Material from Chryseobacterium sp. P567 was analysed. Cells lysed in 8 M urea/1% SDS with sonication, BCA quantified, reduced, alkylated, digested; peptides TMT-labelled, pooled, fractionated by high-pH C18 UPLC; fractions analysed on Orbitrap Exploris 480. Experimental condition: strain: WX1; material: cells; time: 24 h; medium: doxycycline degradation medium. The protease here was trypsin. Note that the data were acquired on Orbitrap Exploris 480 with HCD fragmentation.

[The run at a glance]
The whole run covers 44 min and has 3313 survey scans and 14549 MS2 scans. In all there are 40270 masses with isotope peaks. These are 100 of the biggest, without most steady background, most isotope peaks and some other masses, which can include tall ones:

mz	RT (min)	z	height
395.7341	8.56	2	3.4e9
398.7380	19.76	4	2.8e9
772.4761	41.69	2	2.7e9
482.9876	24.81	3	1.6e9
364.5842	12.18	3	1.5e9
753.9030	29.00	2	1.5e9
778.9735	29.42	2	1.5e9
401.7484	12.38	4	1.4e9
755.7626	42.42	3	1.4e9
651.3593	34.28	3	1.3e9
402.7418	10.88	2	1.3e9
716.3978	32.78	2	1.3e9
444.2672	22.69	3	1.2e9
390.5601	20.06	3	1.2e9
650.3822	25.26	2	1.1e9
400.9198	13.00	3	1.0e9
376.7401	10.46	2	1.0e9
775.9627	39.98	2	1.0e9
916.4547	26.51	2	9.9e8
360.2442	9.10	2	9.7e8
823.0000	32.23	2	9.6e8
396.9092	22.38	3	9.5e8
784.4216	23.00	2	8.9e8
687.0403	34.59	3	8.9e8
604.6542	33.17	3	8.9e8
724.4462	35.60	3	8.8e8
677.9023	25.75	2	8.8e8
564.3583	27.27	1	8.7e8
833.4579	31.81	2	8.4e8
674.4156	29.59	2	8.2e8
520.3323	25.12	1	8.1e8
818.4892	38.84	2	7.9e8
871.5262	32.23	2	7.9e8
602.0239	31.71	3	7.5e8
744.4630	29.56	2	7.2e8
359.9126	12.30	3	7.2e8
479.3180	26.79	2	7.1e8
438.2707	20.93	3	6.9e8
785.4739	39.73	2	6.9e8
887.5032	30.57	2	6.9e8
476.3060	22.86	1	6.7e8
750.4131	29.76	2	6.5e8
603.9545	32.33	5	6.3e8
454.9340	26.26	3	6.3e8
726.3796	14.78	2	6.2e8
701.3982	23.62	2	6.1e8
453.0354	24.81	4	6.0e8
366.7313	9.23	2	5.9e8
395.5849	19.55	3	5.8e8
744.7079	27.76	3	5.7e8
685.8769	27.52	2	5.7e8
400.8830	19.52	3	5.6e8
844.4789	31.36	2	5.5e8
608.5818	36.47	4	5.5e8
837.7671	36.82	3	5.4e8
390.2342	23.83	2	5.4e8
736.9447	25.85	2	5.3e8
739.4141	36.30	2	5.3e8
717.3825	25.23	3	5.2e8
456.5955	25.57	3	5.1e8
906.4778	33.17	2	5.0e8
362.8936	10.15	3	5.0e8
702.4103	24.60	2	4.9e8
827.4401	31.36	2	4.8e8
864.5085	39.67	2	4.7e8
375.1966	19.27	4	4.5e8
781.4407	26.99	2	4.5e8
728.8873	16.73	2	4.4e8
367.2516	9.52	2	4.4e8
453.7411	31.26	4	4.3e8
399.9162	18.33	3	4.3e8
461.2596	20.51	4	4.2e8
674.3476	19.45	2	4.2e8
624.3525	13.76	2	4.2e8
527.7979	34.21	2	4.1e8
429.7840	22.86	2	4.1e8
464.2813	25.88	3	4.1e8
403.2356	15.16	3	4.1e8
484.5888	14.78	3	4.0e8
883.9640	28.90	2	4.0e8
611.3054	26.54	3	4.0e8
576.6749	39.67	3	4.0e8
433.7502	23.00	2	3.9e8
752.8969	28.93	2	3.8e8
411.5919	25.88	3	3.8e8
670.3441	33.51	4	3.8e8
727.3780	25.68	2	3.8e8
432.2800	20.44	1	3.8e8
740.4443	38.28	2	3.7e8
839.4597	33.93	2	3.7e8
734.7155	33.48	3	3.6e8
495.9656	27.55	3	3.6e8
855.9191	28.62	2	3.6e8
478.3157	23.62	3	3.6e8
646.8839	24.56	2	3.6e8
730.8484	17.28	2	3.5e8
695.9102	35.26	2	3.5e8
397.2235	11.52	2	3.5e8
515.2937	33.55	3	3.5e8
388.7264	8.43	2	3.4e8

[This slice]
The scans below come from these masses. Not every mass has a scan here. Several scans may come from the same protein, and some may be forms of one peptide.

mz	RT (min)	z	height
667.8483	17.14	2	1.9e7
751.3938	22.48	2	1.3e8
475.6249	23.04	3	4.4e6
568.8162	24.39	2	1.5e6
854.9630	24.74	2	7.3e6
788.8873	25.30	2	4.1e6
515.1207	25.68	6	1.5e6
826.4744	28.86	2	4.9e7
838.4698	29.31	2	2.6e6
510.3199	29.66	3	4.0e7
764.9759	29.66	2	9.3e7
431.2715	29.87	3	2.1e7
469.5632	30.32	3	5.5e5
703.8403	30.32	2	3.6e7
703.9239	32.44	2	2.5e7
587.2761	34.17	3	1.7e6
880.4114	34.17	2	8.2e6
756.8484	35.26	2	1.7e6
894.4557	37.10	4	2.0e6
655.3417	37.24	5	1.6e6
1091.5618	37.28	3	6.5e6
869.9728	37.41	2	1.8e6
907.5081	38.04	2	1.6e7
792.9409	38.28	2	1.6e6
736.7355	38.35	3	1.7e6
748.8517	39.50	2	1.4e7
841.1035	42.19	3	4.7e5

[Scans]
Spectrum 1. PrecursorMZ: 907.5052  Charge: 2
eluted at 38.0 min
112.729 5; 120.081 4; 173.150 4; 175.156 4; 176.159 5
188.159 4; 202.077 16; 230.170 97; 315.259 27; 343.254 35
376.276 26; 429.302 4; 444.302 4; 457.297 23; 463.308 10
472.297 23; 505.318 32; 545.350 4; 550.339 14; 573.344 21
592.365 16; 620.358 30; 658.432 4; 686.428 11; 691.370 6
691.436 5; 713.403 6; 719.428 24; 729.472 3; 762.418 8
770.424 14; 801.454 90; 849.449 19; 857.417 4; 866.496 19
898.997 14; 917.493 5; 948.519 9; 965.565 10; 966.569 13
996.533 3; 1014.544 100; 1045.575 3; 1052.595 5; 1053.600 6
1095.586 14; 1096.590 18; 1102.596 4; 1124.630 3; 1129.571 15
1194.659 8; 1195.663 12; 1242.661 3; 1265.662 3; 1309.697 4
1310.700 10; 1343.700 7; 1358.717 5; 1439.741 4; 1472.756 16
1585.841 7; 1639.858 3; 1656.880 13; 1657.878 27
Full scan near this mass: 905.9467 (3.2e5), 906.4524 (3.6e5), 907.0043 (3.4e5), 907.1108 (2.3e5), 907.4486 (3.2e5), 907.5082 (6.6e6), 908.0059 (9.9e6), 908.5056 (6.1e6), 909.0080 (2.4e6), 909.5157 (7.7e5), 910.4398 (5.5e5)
Rank 1: (+229.16)-LNYVFVSAADEK(+229.16)
ID confidence: 0.99
From: ABC transporter permease (QX233_13965, A0AAJ1VN84, Chryseobacterium gambrini)
Labelled peaks:
376.276	y_1
505.318	y_2
762.418	y_5
849.449	y_6
948.519	y_7
1095.586	y_8
343.254	b_1
457.297	b_2
620.358	b_3
719.428	b_4
866.496	b_5
965.565	b_6
1052.595	b_7
1194.659	b_9
1309.697	b_10
315.259	a_1
429.302	a_2
592.365	a_3
691.436	a_4
898.997	prec-NH3²⁺
120.081	F immonium
230.170	whole tag
1096.590	y_8 M+1

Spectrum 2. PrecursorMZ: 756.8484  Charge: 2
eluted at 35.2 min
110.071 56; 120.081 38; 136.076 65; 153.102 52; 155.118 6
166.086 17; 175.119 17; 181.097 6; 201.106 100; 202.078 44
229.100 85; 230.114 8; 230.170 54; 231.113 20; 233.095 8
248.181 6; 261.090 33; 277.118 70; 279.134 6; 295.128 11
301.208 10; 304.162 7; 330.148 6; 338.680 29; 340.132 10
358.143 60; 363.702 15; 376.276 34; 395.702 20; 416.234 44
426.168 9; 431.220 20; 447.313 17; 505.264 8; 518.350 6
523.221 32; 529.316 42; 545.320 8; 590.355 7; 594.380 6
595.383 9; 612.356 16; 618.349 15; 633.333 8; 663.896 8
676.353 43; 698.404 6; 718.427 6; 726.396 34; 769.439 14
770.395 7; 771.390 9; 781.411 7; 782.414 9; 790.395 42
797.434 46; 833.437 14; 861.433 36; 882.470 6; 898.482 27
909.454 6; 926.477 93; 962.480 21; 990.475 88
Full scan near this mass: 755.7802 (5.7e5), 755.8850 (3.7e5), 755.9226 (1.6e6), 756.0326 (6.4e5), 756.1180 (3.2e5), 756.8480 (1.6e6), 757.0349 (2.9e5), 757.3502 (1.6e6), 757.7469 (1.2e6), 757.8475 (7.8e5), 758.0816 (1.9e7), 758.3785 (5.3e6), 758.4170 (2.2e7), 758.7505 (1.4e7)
Rank 1: (+229.16)-ADLM(+15.99)NAEPMEF
ID confidence: 0.99
From: Beta sliding clamp (dnaN, A0A1Z3W2L5, Chryseobacterium indologenes)
Labelled peaks:
166.086	y_1
295.128	y_2
426.168	y_3
523.221	y_4
301.208	b_1
416.234	b_2
529.316	b_3
676.353	b_4
790.395	b_5
861.433	b_6
990.475	b_7
277.118	y_2-H2O
612.356	b_4-CH4SO
726.396	b_5-CH4SO
797.434	b_6-CH4SO
926.477	b_7-CH4SO
833.437	a_6
962.480	a_7
340.132	internal EPM-H2O
358.143	internal EPM
120.081	F immonium
230.170	whole tag

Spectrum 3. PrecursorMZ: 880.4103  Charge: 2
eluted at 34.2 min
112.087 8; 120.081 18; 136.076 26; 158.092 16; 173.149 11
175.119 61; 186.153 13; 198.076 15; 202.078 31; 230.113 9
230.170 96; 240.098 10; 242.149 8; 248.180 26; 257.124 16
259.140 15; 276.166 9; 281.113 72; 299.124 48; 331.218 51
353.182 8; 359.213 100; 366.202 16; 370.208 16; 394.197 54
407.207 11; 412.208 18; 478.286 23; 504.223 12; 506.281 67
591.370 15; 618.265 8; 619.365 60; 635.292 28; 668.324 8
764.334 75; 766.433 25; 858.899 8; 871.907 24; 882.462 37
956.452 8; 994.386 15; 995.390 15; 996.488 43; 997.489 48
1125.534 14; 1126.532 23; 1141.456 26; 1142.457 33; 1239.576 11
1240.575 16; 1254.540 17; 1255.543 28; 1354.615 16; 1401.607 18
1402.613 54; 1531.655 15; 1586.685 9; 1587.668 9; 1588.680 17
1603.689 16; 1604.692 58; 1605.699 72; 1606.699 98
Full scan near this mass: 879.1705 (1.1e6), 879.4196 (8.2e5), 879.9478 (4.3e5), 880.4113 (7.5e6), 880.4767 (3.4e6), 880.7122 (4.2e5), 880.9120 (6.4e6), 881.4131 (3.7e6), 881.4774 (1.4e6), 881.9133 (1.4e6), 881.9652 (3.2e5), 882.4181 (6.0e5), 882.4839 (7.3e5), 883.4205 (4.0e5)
Rank 1: (+229.16)-EFLFDDENNMTR
ID confidence: 0.99
From: Chaperone protein ClpB (clpB, A0A411DSM7, Chryseobacterium indologenes)
Labelled peaks:
175.119	y_1
276.166	y_2
407.207	y_3
635.292	y_5
764.334	y_6
994.386	y_8
1141.456	y_9
1254.540	y_10
1401.607	y_11
359.213	b_1
506.281	b_2
619.365	b_3
766.433	b_4
996.488	b_6
1125.534	b_7
1239.576	b_8
158.092	y_1-NH3
259.140	y_2-NH3
504.223	y_4-NH3
618.265	y_5-NH3
331.218	a_1
478.286	a_2
591.370	a_3
112.087	R-NH3 immonium
120.081	F immonium
230.170	whole tag
995.390	y_8 M+1
997.489	b_6 M+1
1142.457	y_9 M+1
1240.575	b_8 M+1

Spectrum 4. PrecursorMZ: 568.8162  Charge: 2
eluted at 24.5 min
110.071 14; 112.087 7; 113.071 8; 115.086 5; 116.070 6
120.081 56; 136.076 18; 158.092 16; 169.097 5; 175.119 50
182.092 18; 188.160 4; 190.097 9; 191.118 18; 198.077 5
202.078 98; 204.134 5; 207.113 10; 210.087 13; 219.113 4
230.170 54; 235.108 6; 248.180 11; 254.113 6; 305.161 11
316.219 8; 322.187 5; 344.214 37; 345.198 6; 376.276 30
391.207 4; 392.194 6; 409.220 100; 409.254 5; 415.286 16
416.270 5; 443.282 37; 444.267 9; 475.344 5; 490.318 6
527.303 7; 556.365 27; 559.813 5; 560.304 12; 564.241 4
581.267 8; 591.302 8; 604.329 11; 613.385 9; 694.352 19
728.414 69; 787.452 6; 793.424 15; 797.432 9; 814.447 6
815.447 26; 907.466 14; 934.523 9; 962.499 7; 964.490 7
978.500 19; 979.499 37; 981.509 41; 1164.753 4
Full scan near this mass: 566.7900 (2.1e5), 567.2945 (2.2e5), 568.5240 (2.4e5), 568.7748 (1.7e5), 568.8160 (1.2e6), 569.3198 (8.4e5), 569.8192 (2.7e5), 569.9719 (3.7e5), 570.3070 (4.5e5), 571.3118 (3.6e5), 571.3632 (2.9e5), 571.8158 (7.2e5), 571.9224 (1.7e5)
Rank 1: (+229.16)-NVIGDSFR
ID confidence: 0.99
From: Urocanate hydratase (hutU, A0A411DMG6, Chryseobacterium indologenes)
Labelled peaks:
175.119	y_1
322.187	y_2
409.220	y_3
581.267	y_5
694.352	y_6
793.424	y_7
344.214	b_1
443.282	b_2
556.365	b_3
613.385	b_4
728.414	b_5
815.447	b_6
158.092	y_1-NH3
305.161	y_2-NH3
391.207	y_3-H2O
392.194	y_3-NH3
254.113	y_4-NH3²⁺
564.241	y_5-NH3
797.432	b_6-H2O
316.219	a_1
415.286	a_2
787.452	a_6
559.813	prec-H2O²⁺
560.304	prec-NH3²⁺
207.113	internal SF-CO
235.108	internal SF
112.087	R-NH3 immonium
120.081	F immonium
230.170	whole tag

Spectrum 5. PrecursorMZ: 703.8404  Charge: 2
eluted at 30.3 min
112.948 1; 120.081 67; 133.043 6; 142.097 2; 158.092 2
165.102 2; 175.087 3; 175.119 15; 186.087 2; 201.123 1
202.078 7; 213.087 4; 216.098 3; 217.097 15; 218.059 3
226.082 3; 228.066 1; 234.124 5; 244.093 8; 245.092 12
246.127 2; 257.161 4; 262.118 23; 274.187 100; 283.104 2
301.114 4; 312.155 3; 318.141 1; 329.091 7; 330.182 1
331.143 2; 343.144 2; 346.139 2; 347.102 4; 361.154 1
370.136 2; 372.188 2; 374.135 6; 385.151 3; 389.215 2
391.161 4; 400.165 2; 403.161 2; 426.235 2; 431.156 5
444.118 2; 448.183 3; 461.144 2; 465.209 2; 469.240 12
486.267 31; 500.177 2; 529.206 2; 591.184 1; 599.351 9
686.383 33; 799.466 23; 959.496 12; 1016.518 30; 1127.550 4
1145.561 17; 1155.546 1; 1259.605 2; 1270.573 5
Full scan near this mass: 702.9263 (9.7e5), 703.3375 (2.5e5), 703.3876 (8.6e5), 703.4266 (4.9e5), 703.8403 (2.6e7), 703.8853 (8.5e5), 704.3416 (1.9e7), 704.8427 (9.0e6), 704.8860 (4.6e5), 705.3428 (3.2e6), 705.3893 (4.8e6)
Rank 1: FNEGC(+57.02)LSIPDVR
ID confidence: 0.99
From: Peptide deformylase (def, A0A4U8VP97, Chryseobacterium indologenes)
Labelled peaks:
175.119	y_1
274.187	y_2
389.215	y_3
486.267	y_4
599.351	y_5
686.383	y_6
799.466	y_7
959.496	y_8
1016.518	y_9
1145.561	y_10
1259.605	y_11
262.118	b_2
391.161	b_3
448.183	b_4
158.092	y_1-NH3
257.161	y_2-NH3
372.188	y_3-NH3
469.240	y_4-NH3
1127.550	y_10-H2O
245.092	b_2-NH3
374.135	b_3-NH3
431.156	b_4-NH3
591.184	b_5-NH3
234.124	a_2
201.123	internal LS
213.087	internal PD
216.098	internal NE-CO
218.059	internal GC(+57.02)
226.082	internal NE-H2O
244.093	internal NE
283.104	internal NEG-H2O
301.114	internal NEG
312.155	internal PDV
329.091	internal EGC(+57.02)-H2O
331.143	internal GC(+57.02)L
343.144	internal C(+57.02)LS-H2O
347.102	internal EGC(+57.02)
361.154	internal C(+57.02)LS
461.144	internal NEGC(+57.02)
120.081	F immonium
133.043	C(cam) immonium

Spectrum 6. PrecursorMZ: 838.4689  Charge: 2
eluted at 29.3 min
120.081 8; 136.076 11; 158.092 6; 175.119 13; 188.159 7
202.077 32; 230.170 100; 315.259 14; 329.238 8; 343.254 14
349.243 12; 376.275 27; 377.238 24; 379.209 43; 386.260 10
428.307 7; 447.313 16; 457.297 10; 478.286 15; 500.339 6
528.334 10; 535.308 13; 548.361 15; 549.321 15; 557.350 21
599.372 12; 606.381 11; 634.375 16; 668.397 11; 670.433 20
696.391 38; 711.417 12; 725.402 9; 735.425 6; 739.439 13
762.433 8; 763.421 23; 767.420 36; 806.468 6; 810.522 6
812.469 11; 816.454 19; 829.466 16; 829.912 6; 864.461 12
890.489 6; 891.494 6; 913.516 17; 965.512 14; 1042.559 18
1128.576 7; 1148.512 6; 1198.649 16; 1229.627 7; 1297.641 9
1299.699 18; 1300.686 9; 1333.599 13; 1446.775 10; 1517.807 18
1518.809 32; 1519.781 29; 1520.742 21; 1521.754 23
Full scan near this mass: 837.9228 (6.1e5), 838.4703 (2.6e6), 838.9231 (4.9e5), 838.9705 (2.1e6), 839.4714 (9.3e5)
Rank 1: (+229.16)-FTGVETTYTAK(+229.16)
ID confidence: 0.99
From: Uncharacterized protein (EU348_02745, A0A411DIC2, Chryseobacterium indologenes)
Labelled peaks:
376.275	y_1
447.313	y_2
548.361	y_3
711.417	y_4
812.469	y_5
913.516	y_6
1042.559	y_7
1198.649	y_9
1299.699	y_10
377.238	b_1
478.286	b_2
535.308	b_3
634.375	b_4
763.421	b_5
864.461	b_6
965.512	b_7
1128.576	b_8
1229.627	b_9
349.243	a_1
606.381	a_4
735.425	a_5
829.466	prec-H2O²⁺
120.081	F immonium
136.076	Y immonium
230.170	whole tag

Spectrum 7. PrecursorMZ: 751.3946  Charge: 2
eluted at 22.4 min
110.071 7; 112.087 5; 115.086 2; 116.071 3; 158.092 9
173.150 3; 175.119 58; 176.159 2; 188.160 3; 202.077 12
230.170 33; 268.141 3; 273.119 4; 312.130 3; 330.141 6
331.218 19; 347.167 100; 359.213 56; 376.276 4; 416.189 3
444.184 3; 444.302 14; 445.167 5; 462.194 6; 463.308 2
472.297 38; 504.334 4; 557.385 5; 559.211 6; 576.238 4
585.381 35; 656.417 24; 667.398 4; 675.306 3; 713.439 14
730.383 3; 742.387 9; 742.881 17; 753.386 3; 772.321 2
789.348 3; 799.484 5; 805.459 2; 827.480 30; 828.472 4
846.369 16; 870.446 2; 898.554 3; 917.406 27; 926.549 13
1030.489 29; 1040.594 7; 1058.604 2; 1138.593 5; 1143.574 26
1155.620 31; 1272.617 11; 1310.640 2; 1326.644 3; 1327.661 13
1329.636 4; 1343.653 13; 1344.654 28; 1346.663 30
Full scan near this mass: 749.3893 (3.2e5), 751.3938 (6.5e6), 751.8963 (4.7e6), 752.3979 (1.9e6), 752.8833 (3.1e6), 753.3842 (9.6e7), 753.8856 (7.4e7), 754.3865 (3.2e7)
Rank 1: (+229.16)-EILAGNVNDGDR
ID confidence: 0.99
From: Chaperone protein ClpB (clpB, A0A411DSM7, Chryseobacterium indologenes)
Labelled peaks:
175.119	y_1
347.167	y_3
462.194	y_4
576.238	y_5
675.306	y_6
789.348	y_7
846.369	y_8
917.406	y_9
1030.489	y_10
1143.574	y_11
359.213	b_1
472.297	b_2
585.381	b_3
656.417	b_4
713.439	b_5
827.480	b_6
926.549	b_7
1040.594	b_8
1155.620	b_9
1327.661	b_11
158.092	y_1-NH3
273.119	y_2-NH3
330.141	y_3-NH3
444.184	y_4-H2O
445.167	y_4-NH3
559.211	y_5-NH3
772.321	y_7-NH3
1138.593	b_9-NH3
1310.640	b_11-NH3
331.218	a_1
444.302	a_2
557.385	a_3
799.484	a_6
898.554	a_7
742.387	prec-H2O²⁺
742.881	prec-NH3²⁺
112.087	R-NH3 immonium
230.170	whole tag

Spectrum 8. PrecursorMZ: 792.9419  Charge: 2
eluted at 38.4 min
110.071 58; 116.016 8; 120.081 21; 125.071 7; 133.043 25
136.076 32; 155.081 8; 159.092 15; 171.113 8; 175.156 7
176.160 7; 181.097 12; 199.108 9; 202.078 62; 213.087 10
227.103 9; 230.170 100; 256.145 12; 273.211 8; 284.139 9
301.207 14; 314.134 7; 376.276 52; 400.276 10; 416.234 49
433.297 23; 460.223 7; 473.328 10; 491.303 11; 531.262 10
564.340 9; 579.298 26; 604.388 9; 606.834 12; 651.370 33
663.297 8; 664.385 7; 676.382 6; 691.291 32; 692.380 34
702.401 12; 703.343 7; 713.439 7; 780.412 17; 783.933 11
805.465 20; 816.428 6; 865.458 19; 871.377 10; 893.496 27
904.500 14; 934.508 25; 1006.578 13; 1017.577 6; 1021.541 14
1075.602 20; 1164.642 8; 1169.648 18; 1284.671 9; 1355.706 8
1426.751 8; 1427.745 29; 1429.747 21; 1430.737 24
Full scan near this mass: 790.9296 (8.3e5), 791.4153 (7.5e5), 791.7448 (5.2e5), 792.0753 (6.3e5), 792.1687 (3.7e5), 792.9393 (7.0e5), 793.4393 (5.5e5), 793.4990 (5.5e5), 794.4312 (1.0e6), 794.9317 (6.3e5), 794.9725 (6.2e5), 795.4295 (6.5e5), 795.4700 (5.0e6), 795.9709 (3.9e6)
Rank 1: (+229.16)-ADYLLESMGK(+229.16)
ID confidence: 0.99
From: SIMPL domain-containing protein (AOB46_20865, A0A0N0IU55, Chryseobacterium indologenes)
Labelled peaks:
376.276	y_1
433.297	y_2
564.340	y_3
651.370	y_4
780.412	y_5
893.496	y_6
1006.578	y_7
1169.648	y_8
1284.671	y_9
301.207	b_1
416.234	b_2
579.298	b_3
692.380	b_4
805.465	b_5
934.508	b_6
1021.541	b_7
273.211	a_1
664.385	a_4
783.933	prec-H2O²⁺
136.076	Y immonium
230.170	whole tag

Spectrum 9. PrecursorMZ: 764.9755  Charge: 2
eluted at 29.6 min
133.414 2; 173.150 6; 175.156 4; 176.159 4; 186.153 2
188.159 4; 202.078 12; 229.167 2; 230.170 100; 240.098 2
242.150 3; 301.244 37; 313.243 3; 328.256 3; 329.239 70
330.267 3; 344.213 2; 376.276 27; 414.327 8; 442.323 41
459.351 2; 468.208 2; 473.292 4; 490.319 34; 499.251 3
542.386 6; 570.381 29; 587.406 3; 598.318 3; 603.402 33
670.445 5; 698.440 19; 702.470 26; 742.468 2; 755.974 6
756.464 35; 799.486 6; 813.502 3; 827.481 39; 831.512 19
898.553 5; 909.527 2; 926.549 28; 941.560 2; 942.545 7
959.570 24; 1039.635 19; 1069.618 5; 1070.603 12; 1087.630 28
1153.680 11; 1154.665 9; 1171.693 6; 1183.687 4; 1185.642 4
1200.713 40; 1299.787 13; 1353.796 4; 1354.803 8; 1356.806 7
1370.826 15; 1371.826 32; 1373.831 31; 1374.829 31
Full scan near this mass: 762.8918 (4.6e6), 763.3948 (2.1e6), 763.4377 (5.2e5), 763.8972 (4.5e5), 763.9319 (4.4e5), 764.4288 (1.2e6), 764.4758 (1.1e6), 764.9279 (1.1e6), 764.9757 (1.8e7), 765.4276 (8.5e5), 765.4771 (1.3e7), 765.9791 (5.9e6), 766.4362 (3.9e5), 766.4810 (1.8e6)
Rank 1: (+229.16)-VIQQEVLNK(+229.16)
ID confidence: 0.99
From: Chaperone protein ClpB (clpB, A0A411DSM7, Chryseobacterium indologenes)
Labelled peaks:
376.276	y_1
490.319	y_2
603.402	y_3
702.470	y_4
831.512	y_5
959.570	y_6
1087.630	y_7
1200.713	y_8
329.239	b_1
442.323	b_2
570.381	b_3
698.440	b_4
827.481	b_5
926.549	b_6
1039.635	b_7
1153.680	b_8
473.292	y_2-NH3
813.502	y_5-H2O
941.560	y_6-H2O
942.545	y_6-NH3
1069.618	y_7-H2O
1070.603	y_7-NH3
1183.687	y_8-NH3
909.527	b_6-NH3
301.244	a_1
414.327	a_2
542.386	a_3
670.445	a_4
799.486	a_5
898.553	a_6
755.974	prec-H2O²⁺
756.464	prec-NH3²⁺
242.150	internal IQ
499.251	internal IQQE
230.170	whole tag

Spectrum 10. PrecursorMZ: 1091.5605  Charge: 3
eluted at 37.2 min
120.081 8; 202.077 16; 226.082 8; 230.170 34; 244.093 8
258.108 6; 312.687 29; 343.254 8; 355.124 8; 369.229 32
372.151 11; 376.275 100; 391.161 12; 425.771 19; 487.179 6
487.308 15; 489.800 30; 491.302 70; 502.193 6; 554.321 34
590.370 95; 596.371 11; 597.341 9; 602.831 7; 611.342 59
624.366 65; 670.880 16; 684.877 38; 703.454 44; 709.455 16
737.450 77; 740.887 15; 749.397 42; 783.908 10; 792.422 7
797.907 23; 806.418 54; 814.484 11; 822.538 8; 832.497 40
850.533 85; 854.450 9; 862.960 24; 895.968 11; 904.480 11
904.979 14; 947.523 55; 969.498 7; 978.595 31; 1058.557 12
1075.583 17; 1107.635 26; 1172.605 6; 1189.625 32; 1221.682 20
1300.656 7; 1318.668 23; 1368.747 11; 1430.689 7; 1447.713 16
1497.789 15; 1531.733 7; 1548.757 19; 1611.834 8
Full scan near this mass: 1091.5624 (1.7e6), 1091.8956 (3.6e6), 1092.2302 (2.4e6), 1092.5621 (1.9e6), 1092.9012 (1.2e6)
Rank 1: (+229.16)-LGSHLIQENFENLTEENQDEIVDK(+229.16)
ID confidence: 0.99
From: Chaperone protein ClpB (clpB, A0A411DSM7, Chryseobacterium indologenes)
Labelled peaks:
376.275	y_1
491.302	y_2
590.370	y_3
703.454	y_4
832.497	y_5
947.523	y_6
1075.583	y_7
1189.625	y_8
1318.668	y_9
1447.713	y_10
1548.757	y_11
343.254	b_1
487.308	b_3
624.366	b_4
312.687	b_4²⁺
737.450	b_5
369.229	b_5²⁺
850.533	b_6
425.771	b_6²⁺
978.595	b_7
489.800	b_7²⁺
1107.635	b_8
554.321	b_8²⁺
1221.682	b_9
611.342	b_9²⁺
1368.747	b_10
684.877	b_10²⁺
1497.789	b_11
749.397	b_11²⁺
1611.834	b_12
806.418	b_12²⁺
862.960	b_13²⁺
814.484	y_5-H2O
1058.557	y_7-NH3
1172.605	y_8-NH3
1300.656	y_9-H2O
1430.689	y_10-NH3
1531.733	y_11-NH3
602.831	b_9-NH3²⁺
740.887	b_11-NH3²⁺
797.907	b_12-NH3²⁺
854.450	b_13-NH3²⁺
904.480	b_14-H2O²⁺
904.979	b_14-NH3²⁺
969.498	b_15-NH3²⁺
596.371	a_4
709.455	a_5
822.538	a_6
226.082	internal EN-H2O
244.093	internal EN
258.108	internal QE
372.151	internal QEN
391.161	internal ENF
487.179	internal ENQD
120.081	F immonium
230.170	whole tag

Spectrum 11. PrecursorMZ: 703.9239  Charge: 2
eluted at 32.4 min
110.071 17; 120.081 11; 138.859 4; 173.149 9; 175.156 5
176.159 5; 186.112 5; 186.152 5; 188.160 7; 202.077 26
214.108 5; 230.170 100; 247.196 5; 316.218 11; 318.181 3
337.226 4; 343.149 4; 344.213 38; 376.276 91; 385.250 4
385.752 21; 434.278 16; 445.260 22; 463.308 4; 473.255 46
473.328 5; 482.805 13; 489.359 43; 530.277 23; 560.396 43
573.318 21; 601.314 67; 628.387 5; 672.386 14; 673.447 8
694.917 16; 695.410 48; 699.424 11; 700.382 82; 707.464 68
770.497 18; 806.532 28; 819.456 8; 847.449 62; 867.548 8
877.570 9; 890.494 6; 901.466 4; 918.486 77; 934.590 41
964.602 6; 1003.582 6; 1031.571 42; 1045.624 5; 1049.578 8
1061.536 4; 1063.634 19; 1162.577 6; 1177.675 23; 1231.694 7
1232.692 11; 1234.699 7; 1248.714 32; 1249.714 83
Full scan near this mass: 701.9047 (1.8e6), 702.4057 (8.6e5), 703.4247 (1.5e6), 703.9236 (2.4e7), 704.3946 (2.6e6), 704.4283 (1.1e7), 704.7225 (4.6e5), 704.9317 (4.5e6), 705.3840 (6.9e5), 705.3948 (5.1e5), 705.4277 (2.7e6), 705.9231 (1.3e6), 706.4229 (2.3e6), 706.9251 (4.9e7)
Rank 1: (+229.16)-NEGAVFAIK(+229.16)
ID confidence: 0.99
From: Urocanate hydratase (hutU, A0A411DMG6, Chryseobacterium indologenes)
Labelled peaks:
376.276	y_1
489.359	y_2
560.396	y_3
707.464	y_4
806.532	y_5
877.570	y_6
934.590	y_7
1063.634	y_8
344.213	b_1
473.255	b_2
530.277	b_3
601.314	b_4
700.382	b_5
847.449	b_6
918.486	b_7
1031.571	b_8
1045.624	y_8-H2O
901.466	b_7-NH3
316.218	a_1
445.260	a_2
573.318	a_4
672.386	a_5
819.456	a_6
890.494	a_7
1003.582	a_8
694.917	prec-H2O²⁺
695.410	prec-NH3²⁺
318.181	internal AVF
120.081	F immonium
230.170	whole tag
Probable second peptide in the scan: (+229.16)-VEGIAHITGGGLYENVPR/3 at m/z 704.39, with b_4 628.387, b_5 699.424, y_10 1061.536, y_11 1162.577

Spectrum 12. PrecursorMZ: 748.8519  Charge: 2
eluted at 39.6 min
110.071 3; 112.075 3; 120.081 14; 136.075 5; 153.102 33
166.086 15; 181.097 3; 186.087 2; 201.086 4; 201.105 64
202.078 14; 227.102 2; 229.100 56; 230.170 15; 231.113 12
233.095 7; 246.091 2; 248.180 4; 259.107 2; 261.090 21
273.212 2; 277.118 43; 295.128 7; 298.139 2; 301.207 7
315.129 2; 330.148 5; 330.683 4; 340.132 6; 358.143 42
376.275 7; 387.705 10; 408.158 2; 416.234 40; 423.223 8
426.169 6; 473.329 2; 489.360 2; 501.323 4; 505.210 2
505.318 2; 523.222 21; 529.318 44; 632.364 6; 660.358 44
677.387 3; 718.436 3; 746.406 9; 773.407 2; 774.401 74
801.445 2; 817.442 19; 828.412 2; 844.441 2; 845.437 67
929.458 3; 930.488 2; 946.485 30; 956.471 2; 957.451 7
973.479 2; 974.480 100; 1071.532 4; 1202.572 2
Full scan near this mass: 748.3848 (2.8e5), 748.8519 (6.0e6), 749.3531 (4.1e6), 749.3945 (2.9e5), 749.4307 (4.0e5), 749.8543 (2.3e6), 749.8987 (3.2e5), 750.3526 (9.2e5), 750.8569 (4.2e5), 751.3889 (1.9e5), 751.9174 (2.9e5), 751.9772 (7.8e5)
Relative to scan 2, this peptide measures about 15.99 Da lighter. The peaks in common include that scan's b_1, b_2, b_3, y_1, y_2, y_3 and y_4. Shifted by that mass: that scan's b_4 to 660.358, b_5 to 774.401, b_6 to 845.437, b_7 to 974.480.
Rank 1: (+229.16)-ADLMNAEPMEF
ID confidence: 0.99
From: Beta sliding clamp (dnaN, A0A1Z3W2L5, Chryseobacterium indologenes)
Labelled peaks:
166.086	y_1
295.128	y_2
426.169	y_3
523.222	y_4
301.207	b_1
416.234	b_2
529.318	b_3
660.358	b_4
774.401	b_5
845.437	b_6
974.480	b_7
1071.532	b_8
1202.572	b_9
277.118	y_2-H2O
408.158	y_3-H2O
505.210	y_4-H2O
828.412	b_6-NH3
956.471	b_7-H2O
957.451	b_7-NH3
273.212	a_1
501.323	a_3
632.364	a_4
746.406	a_5
817.442	a_6
946.485	a_7
186.087	internal NA
201.086	internal AE
201.105	internal PM-CO
227.102	internal EP
229.100	internal PM
233.095	internal ME-CO
246.091	internal MN
261.090	internal ME
298.139	internal AEP
315.129	internal NAE
340.132	internal EPM-H2O
358.143	internal EPM
120.081	F immonium
230.170	whole tag

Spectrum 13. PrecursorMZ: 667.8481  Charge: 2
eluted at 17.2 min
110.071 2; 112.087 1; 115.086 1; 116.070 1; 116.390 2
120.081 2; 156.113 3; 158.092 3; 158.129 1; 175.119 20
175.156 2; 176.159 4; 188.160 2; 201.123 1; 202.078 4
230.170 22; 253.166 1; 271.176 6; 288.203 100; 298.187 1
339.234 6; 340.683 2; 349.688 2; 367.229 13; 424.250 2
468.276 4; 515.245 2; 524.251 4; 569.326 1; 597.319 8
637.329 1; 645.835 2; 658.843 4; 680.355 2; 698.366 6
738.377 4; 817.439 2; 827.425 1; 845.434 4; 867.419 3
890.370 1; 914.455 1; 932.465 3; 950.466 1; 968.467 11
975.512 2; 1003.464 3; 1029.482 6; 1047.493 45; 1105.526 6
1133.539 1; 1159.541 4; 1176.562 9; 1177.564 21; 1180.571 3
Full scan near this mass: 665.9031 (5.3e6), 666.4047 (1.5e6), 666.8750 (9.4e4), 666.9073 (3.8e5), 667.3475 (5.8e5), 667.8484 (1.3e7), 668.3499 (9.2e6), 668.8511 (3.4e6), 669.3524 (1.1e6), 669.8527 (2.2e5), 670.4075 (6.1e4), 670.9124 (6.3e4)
Rank 1: (+229.16)-HTETFSDIR
ID confidence: 0.99
From: Peptide deformylase (def, A0A4U8VP97, Chryseobacterium indologenes)
Labelled peaks:
175.119	y_1
288.203	y_2
637.329	y_5
738.377	y_6
867.419	y_7
968.467	y_8
367.229	b_1
468.276	b_2
597.319	b_3
698.366	b_4
349.688	b_4²⁺
845.434	b_5
932.465	b_6
1047.493	b_7
524.251	b_7²⁺
158.092	y_1-NH3
271.176	y_2-NH3
680.355	b_4-H2O
340.683	b_4-H2O²⁺
827.425	b_5-H2O
914.455	b_6-H2O
1029.482	b_7-H2O
515.245	b_7-H2O²⁺
339.234	a_1
569.326	a_3
817.439	a_5
658.843	prec-H2O²⁺
110.071	H immonium
112.087	R-NH3 immonium
120.081	F immonium
230.170	whole tag

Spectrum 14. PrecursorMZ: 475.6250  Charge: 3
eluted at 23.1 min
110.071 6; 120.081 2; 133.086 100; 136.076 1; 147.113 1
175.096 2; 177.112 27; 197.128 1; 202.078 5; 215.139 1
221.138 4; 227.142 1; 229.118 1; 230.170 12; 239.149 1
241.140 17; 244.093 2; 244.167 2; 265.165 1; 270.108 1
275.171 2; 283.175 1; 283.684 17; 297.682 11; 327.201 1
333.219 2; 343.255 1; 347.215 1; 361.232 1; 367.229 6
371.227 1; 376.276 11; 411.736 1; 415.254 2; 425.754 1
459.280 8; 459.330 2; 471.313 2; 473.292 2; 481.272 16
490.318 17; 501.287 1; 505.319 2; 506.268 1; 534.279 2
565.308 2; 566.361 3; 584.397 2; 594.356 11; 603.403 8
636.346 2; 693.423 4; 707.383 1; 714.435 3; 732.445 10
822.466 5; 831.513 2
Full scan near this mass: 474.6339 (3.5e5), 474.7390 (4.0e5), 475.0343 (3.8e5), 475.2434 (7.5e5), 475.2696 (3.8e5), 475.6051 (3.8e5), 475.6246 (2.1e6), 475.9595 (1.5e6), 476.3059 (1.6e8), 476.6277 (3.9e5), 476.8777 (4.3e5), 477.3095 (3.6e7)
Rank 1: (+229.16)-HNLVEINK(+229.16)
ID confidence: 0.99
From: histidine kinase (EU348_08015, A0A411DLB2, Chryseobacterium indologenes)
Labelled peaks:
376.276	y_1
490.318	y_2
603.403	y_3
732.445	y_4
831.513	y_5
367.229	b_1
481.272	b_2
241.140	b_2²⁺
594.356	b_3
297.682	b_3²⁺
693.423	b_4
347.215	b_4²⁺
822.466	b_5
411.736	b_5²⁺
473.292	y_2-NH3
714.435	y_4-H2O
566.361	a_3
327.201	internal NLV
110.071	H immonium
230.170	whole tag

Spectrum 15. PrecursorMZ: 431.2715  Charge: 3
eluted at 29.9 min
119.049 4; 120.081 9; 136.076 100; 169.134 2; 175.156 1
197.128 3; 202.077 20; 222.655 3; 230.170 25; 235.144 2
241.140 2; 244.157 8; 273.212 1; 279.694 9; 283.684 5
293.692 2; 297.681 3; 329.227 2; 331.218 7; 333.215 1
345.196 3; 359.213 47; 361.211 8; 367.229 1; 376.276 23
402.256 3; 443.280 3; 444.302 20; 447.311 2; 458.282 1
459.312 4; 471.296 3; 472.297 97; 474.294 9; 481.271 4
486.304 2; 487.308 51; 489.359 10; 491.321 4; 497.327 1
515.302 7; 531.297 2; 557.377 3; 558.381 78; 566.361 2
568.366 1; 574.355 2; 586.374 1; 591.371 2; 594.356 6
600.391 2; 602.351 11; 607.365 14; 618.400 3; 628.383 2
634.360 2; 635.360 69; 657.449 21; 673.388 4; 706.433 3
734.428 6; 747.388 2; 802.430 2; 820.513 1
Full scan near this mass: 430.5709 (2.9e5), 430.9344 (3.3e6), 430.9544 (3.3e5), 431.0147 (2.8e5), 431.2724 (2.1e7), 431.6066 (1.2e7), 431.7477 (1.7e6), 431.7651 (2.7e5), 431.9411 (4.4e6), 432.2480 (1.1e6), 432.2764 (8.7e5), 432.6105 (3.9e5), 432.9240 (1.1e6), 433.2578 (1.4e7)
Rank 1: (+229.16)-EIYVVT(-18.01)K(+229.16)
ID confidence: 0.90
From: a variant or close relative of Uncharacterized protein (EU348_02745, A0A411DIC2, Chryseobacterium indologenes)
Labelled peaks:
376.276	y_1
459.312	y_2
558.381	y_3
279.694	y_3²⁺
657.449	y_4
329.227	y_4²⁺
820.513	y_5
359.213	b_1
472.297	b_2
635.360	b_3
734.428	b_4
331.218	a_1
444.302	a_2
607.365	a_3
706.433	a_4
136.076	Y immonium
230.170	whole tag

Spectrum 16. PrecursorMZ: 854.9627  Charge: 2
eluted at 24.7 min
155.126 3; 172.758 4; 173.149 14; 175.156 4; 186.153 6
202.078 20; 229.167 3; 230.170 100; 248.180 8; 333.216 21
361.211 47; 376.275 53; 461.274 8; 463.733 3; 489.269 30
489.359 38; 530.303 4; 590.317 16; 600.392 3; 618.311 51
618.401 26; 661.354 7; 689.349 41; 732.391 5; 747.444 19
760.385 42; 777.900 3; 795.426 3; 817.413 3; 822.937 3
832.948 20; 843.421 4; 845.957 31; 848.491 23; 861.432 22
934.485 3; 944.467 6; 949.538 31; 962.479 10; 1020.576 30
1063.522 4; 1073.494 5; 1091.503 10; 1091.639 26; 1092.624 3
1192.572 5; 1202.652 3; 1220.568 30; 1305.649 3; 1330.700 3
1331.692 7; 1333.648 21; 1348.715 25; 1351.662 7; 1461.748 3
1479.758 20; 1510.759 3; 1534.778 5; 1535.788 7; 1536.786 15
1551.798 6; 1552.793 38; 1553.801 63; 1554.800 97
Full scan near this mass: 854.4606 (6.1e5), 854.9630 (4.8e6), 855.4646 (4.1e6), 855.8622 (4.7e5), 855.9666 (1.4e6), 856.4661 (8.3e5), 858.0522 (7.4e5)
Rank 1: (+229.16)-MQEAATTEELK(+229.16)
ID confidence: 0.99
From: a variant or close relative of Ferritin-like domain-containing protein (EG352_02930, A0AAD0YR60, Chryseobacterium indologenes)
Labelled peaks:
376.275	y_1
489.359	y_2
618.401	y_3
747.444	y_4
848.491	y_5
949.538	y_6
1020.576	y_7
1348.715	y_10
361.211	b_1
489.269	b_2
618.311	b_3
689.349	b_4
760.385	b_5
861.432	b_6
962.479	b_7
1220.568	b_9
1333.648	b_10
600.392	y_3-H2O
1202.652	y_9-H2O
1330.700	y_10-H2O
1331.692	y_10-NH3
843.421	b_6-H2O
944.467	b_7-H2O
333.216	a_1
461.274	a_2
590.317	a_3
661.354	a_4
732.391	a_5
934.485	a_7
1192.572	a_9
1305.649	a_10
845.957	prec-H2O²⁺
230.170	whole tag

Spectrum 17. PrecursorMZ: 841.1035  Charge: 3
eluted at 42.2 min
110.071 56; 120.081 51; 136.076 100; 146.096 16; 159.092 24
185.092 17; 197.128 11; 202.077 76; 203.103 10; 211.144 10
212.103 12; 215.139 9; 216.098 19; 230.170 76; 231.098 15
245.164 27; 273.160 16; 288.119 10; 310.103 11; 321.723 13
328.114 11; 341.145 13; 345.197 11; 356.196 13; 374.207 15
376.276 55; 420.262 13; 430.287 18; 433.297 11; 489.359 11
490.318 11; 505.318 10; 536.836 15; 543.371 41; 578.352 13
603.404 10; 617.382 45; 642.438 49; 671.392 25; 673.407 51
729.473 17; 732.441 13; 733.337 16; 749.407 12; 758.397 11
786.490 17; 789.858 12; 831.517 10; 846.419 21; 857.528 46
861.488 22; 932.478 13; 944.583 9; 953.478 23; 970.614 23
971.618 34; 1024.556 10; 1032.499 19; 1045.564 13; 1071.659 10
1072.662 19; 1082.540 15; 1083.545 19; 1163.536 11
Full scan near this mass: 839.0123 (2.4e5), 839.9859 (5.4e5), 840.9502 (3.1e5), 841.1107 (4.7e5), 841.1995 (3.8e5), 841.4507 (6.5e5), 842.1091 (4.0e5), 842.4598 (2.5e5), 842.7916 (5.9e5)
Against scan 14, this peptide measures about 1096.44 Da heavier. The peaks in common include that scan's y_1, y_2, y_3, y_4 and y_5.
Rank 1: (+229.16)-GGEEMIWMYHNLVEINK(+229.16)
ID confidence: 0.99
From: histidine kinase (EU348_08015, A0A411DLB2, Chryseobacterium indologenes)
Labelled peaks:
376.276	y_1
490.318	y_2
603.404	y_3
732.441	y_4
831.517	y_5
944.583	y_6
733.337	b_5
846.419	b_6
1032.499	b_7
1163.536	b_8
110.071	H immonium
136.076	Y immonium
159.092	W immonium
230.170	whole tag

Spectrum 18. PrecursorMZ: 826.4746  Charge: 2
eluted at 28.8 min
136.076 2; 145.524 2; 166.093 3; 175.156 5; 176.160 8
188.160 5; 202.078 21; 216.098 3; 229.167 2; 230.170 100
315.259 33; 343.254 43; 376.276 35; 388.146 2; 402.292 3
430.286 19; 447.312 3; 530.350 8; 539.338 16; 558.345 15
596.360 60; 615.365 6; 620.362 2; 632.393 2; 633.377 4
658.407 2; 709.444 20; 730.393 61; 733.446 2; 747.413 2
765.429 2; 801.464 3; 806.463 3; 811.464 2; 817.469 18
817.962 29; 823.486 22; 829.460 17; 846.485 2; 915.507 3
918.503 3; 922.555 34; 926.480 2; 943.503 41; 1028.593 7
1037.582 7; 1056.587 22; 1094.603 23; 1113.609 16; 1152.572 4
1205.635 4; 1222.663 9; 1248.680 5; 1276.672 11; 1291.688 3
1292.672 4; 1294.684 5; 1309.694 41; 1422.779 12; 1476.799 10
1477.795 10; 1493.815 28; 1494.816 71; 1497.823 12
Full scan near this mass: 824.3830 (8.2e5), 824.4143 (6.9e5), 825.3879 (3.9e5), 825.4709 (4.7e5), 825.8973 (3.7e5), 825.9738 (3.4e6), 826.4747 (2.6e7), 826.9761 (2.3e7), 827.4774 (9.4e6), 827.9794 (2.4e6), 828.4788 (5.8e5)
Rank 1: (+229.16)-ISQGDVNIGYK(+229.16)
ID confidence: 0.99
From: Peptide deformylase (def, A0A4U8VP97, Chryseobacterium indologenes)
Labelled peaks:
376.276	y_1
539.338	y_2
596.360	y_3
709.444	y_4
823.486	y_5
922.555	y_6
1037.582	y_7
1094.603	y_8
1222.663	y_9
1309.694	y_10
343.254	b_1
430.286	b_2
558.345	b_3
615.365	b_4
730.393	b_5
829.460	b_6
943.503	b_7
1056.587	b_8
1113.609	b_9
1276.672	b_10
806.463	y_5-NH3
1205.635	y_9-NH3
1291.688	y_10-H2O
1292.672	y_10-NH3
926.480	b_7-NH3
315.259	a_1
402.292	a_2
530.350	a_3
801.464	a_6
915.507	a_7
1028.593	a_8
1248.680	a_10
817.469	prec-H2O²⁺
817.962	prec-NH3²⁺
216.098	internal SQ
388.146	internal SQGD
136.076	Y immonium
230.170	whole tag

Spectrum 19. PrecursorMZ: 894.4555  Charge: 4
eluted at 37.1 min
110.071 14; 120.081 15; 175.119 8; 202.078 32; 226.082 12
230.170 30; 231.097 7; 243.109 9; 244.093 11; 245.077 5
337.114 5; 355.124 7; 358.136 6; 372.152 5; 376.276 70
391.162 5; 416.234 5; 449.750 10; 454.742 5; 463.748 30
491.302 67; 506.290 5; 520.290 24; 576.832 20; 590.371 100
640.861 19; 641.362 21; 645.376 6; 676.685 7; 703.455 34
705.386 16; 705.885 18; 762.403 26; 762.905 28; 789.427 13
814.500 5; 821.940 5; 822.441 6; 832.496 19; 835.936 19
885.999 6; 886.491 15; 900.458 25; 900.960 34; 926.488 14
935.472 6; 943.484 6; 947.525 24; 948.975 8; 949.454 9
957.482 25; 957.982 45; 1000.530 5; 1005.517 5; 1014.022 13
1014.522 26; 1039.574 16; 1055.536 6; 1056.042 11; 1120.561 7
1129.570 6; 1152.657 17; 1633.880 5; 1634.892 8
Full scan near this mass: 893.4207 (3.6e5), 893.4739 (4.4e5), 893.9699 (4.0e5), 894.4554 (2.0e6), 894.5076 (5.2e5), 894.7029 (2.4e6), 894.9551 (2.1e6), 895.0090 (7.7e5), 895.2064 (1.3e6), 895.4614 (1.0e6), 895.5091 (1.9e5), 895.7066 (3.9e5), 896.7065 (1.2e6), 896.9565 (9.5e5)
Compared with scan 10, this peptide measures about 302.13 Da heavier. Shared peaks include scan 10's y_1, y_2, y_3, y_4, y_5 and y_6. Shifted by that mass, divided by the ion's charge: that scan's b_1 to 645.376 (b_4 here), b_3 to 789.427 (b_6 here), b_4 to 926.488 (b_7 here), b_4²⁺ to 463.748 (b_7²⁺ here), b_5 to 1039.574 (b_8 here).
Rank 1: (+229.16)-TSNLGSHLIQENFENLTEENQDEIVDK(+229.16)
ID confidence: 0.99
From: Chaperone protein ClpB (clpB, A0A411DSM7, Chryseobacterium indologenes)
Labelled peaks:
376.276	y_1
491.302	y_2
590.371	y_3
703.455	y_4
832.496	y_5
947.525	y_6
645.376	b_4
789.427	b_6
926.488	b_7
463.748	b_7²⁺
1039.574	b_8
520.290	b_8²⁺
1152.657	b_9
576.832	b_9²⁺
640.861	b_10²⁺
705.386	b_11²⁺
762.403	b_12²⁺
835.936	b_13²⁺
900.458	b_14²⁺
957.482	b_15²⁺
1014.022	b_16²⁺
454.742	b_7-H2O²⁺
948.975	b_15-NH3²⁺
1005.517	b_16-NH3²⁺
1055.536	b_17-H2O²⁺
1056.042	b_17-NH3²⁺
1120.561	b_18-NH3²⁺
226.082	internal EN-H2O
231.097	internal TE
243.109	internal NQ
244.093	internal EN
245.077	internal DE
358.136	internal NQD
372.152	internal QEN
391.162	internal ENF
110.071	H immonium
120.081	F immonium
230.170	whole tag
641.362	b_10²⁺ M+1
705.885	b_11²⁺ M+1
762.905	b_12²⁺ M+1
900.960	b_14²⁺ M+1
957.982	b_15²⁺ M+1
1014.522	b_16²⁺ M+1

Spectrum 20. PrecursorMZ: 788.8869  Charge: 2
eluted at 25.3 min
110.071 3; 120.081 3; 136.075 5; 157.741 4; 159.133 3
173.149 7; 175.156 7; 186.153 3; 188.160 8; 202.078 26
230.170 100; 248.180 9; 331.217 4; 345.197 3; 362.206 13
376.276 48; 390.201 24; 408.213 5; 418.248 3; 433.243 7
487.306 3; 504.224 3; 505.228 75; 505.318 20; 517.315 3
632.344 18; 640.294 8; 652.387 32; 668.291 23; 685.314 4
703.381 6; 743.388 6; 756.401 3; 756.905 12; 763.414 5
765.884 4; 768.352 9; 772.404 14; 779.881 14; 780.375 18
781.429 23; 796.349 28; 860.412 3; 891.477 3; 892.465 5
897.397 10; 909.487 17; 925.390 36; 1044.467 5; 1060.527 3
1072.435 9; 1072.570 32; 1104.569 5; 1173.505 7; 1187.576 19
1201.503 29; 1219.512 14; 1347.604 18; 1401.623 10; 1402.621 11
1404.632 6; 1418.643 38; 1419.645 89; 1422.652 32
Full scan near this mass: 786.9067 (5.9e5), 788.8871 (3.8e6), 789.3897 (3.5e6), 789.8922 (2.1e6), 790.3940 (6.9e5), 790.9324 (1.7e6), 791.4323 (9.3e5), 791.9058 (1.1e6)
Rank 1: (+229.16)-C(+57.02)DYQEFEK(+229.16)
ID confidence: 0.99
From: DUF4919 domain-containing protein (EU348_01325, A0A411DHL5, Chryseobacterium indologenes)
Labelled peaks:
376.276	y_1
505.318	y_2
652.387	y_3
781.429	y_4
909.487	y_5
1187.576	y_7
390.201	b_1
505.228	b_2
668.291	b_3
796.349	b_4
925.390	b_5
1201.503	b_7
487.306	y_2-H2O
763.414	y_4-H2O
891.477	y_5-H2O
892.465	y_5-NH3
362.206	a_1
640.294	a_3
768.352	a_4
897.397	a_5
1173.505	a_7
779.881	prec-H2O²⁺
780.375	prec-NH3²⁺
120.081	F immonium
136.075	Y immonium
230.170	whole tag

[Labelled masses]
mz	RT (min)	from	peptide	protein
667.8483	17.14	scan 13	(+229.16)-HTETFSDIR	def
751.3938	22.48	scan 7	(+229.16)-EILAGNVNDGDR	clpB
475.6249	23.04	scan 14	(+229.16)-HNLVEINK(+229.16)	histidine kinase (A0A411DLB2)
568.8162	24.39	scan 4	(+229.16)-NVIGDSFR	hutU
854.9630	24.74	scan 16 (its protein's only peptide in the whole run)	(+229.16)-MQEAATTEELK(+229.16)	a variant or close relative of Ferritin-like domain-containing protein (A0AAD0YR60) (rests on one peptide)
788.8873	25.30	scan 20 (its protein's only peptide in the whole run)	(+229.16)-C(+57.02)DYQEFEK(+229.16)	DUF4919 domain-containing protein (A0A411DHL5) (rests on one peptide)
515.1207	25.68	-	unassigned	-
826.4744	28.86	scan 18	(+229.16)-ISQGDVNIGYK(+229.16)	def
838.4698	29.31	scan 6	(+229.16)-FTGVETTYTAK(+229.16)	Uncharacterized protein (A0A411DIC2)
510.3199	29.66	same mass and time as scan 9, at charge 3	(+229.16)-VIQQEVLNK(+229.16)	clpB
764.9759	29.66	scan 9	(+229.16)-VIQQEVLNK(+229.16)	clpB
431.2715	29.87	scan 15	(+229.16)-EIYVVT(-18.01)K(+229.16)	a variant or close relative of Uncharacterized protein (A0A411DIC2)
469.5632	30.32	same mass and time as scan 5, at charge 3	FNEGC(+57.02)LSIPDVR	def
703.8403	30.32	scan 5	FNEGC(+57.02)LSIPDVR	def
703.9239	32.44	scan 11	(+229.16)-NEGAVFAIK(+229.16)	hutU
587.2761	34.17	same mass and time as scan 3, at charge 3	(+229.16)-EFLFDDENNMTR	clpB
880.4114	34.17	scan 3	(+229.16)-EFLFDDENNMTR	clpB
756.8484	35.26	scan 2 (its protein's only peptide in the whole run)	(+229.16)-ADLM(+15.99)NAEPMEF	dnaN (rests on one peptide)
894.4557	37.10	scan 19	(+229.16)-TSNLGSHLIQENFENLTEENQDEIVDK(+229.16)	clpB
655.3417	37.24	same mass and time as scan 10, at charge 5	(+229.16)-LGSHLIQENFENLTEENQDEIVDK(+229.16)	clpB
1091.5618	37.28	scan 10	(+229.16)-LGSHLIQENFENLTEENQDEIVDK(+229.16)	clpB
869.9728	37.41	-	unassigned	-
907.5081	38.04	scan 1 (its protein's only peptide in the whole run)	(+229.16)-LNYVFVSAADEK(+229.16)	ABC transporter permease (A0AAJ1VN84) (rests on one peptide)
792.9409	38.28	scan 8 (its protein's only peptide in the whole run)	(+229.16)-ADYLLESMGK(+229.16)	SIMPL domain-containing protein (A0A0N0IU55) (rests on one peptide)
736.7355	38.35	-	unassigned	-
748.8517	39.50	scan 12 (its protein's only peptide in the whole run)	(+229.16)-ADLMNAEPMEF	dnaN (rests on one peptide)
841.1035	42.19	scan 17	(+229.16)-GGEEMIWMYHNLVEINK(+229.16)	histidine kinase (A0A411DLB2)

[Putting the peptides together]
- Scans 3, 7, 9, 10 and 19: 5 peptides of Chaperone protein ClpB (clpB, A0A411DSM7, Chryseobacterium indologenes). These scans cover residues 616-627, 713-739, 823-831 and 835-846 of its 863 residues.
- Scans 4 and 11: 2 peptides of Urocanate hydratase (hutU, A0A411DMG6, Chryseobacterium indologenes). These scans cover residues 567-574 and 631-639 of its 661 residues.
- Scans 5, 13 and 18: 3 peptides of Peptide deformylase (def, A0A4U8VP97, Chryseobacterium indologenes). These scans cover residues 100-111, 132-140 and 175-185 of its 190 residues.
- Scans 6 and 15: 2 peptides of Uncharacterized protein (EU348_02745, A0A411DIC2, Chryseobacterium indologenes) or of its close relatives.
- Scans 14 and 17: 2 peptides of histidine kinase (EU348_08015, A0A411DLB2, Chryseobacterium indologenes). These scans cover residues 368-384 of its 1308 residues.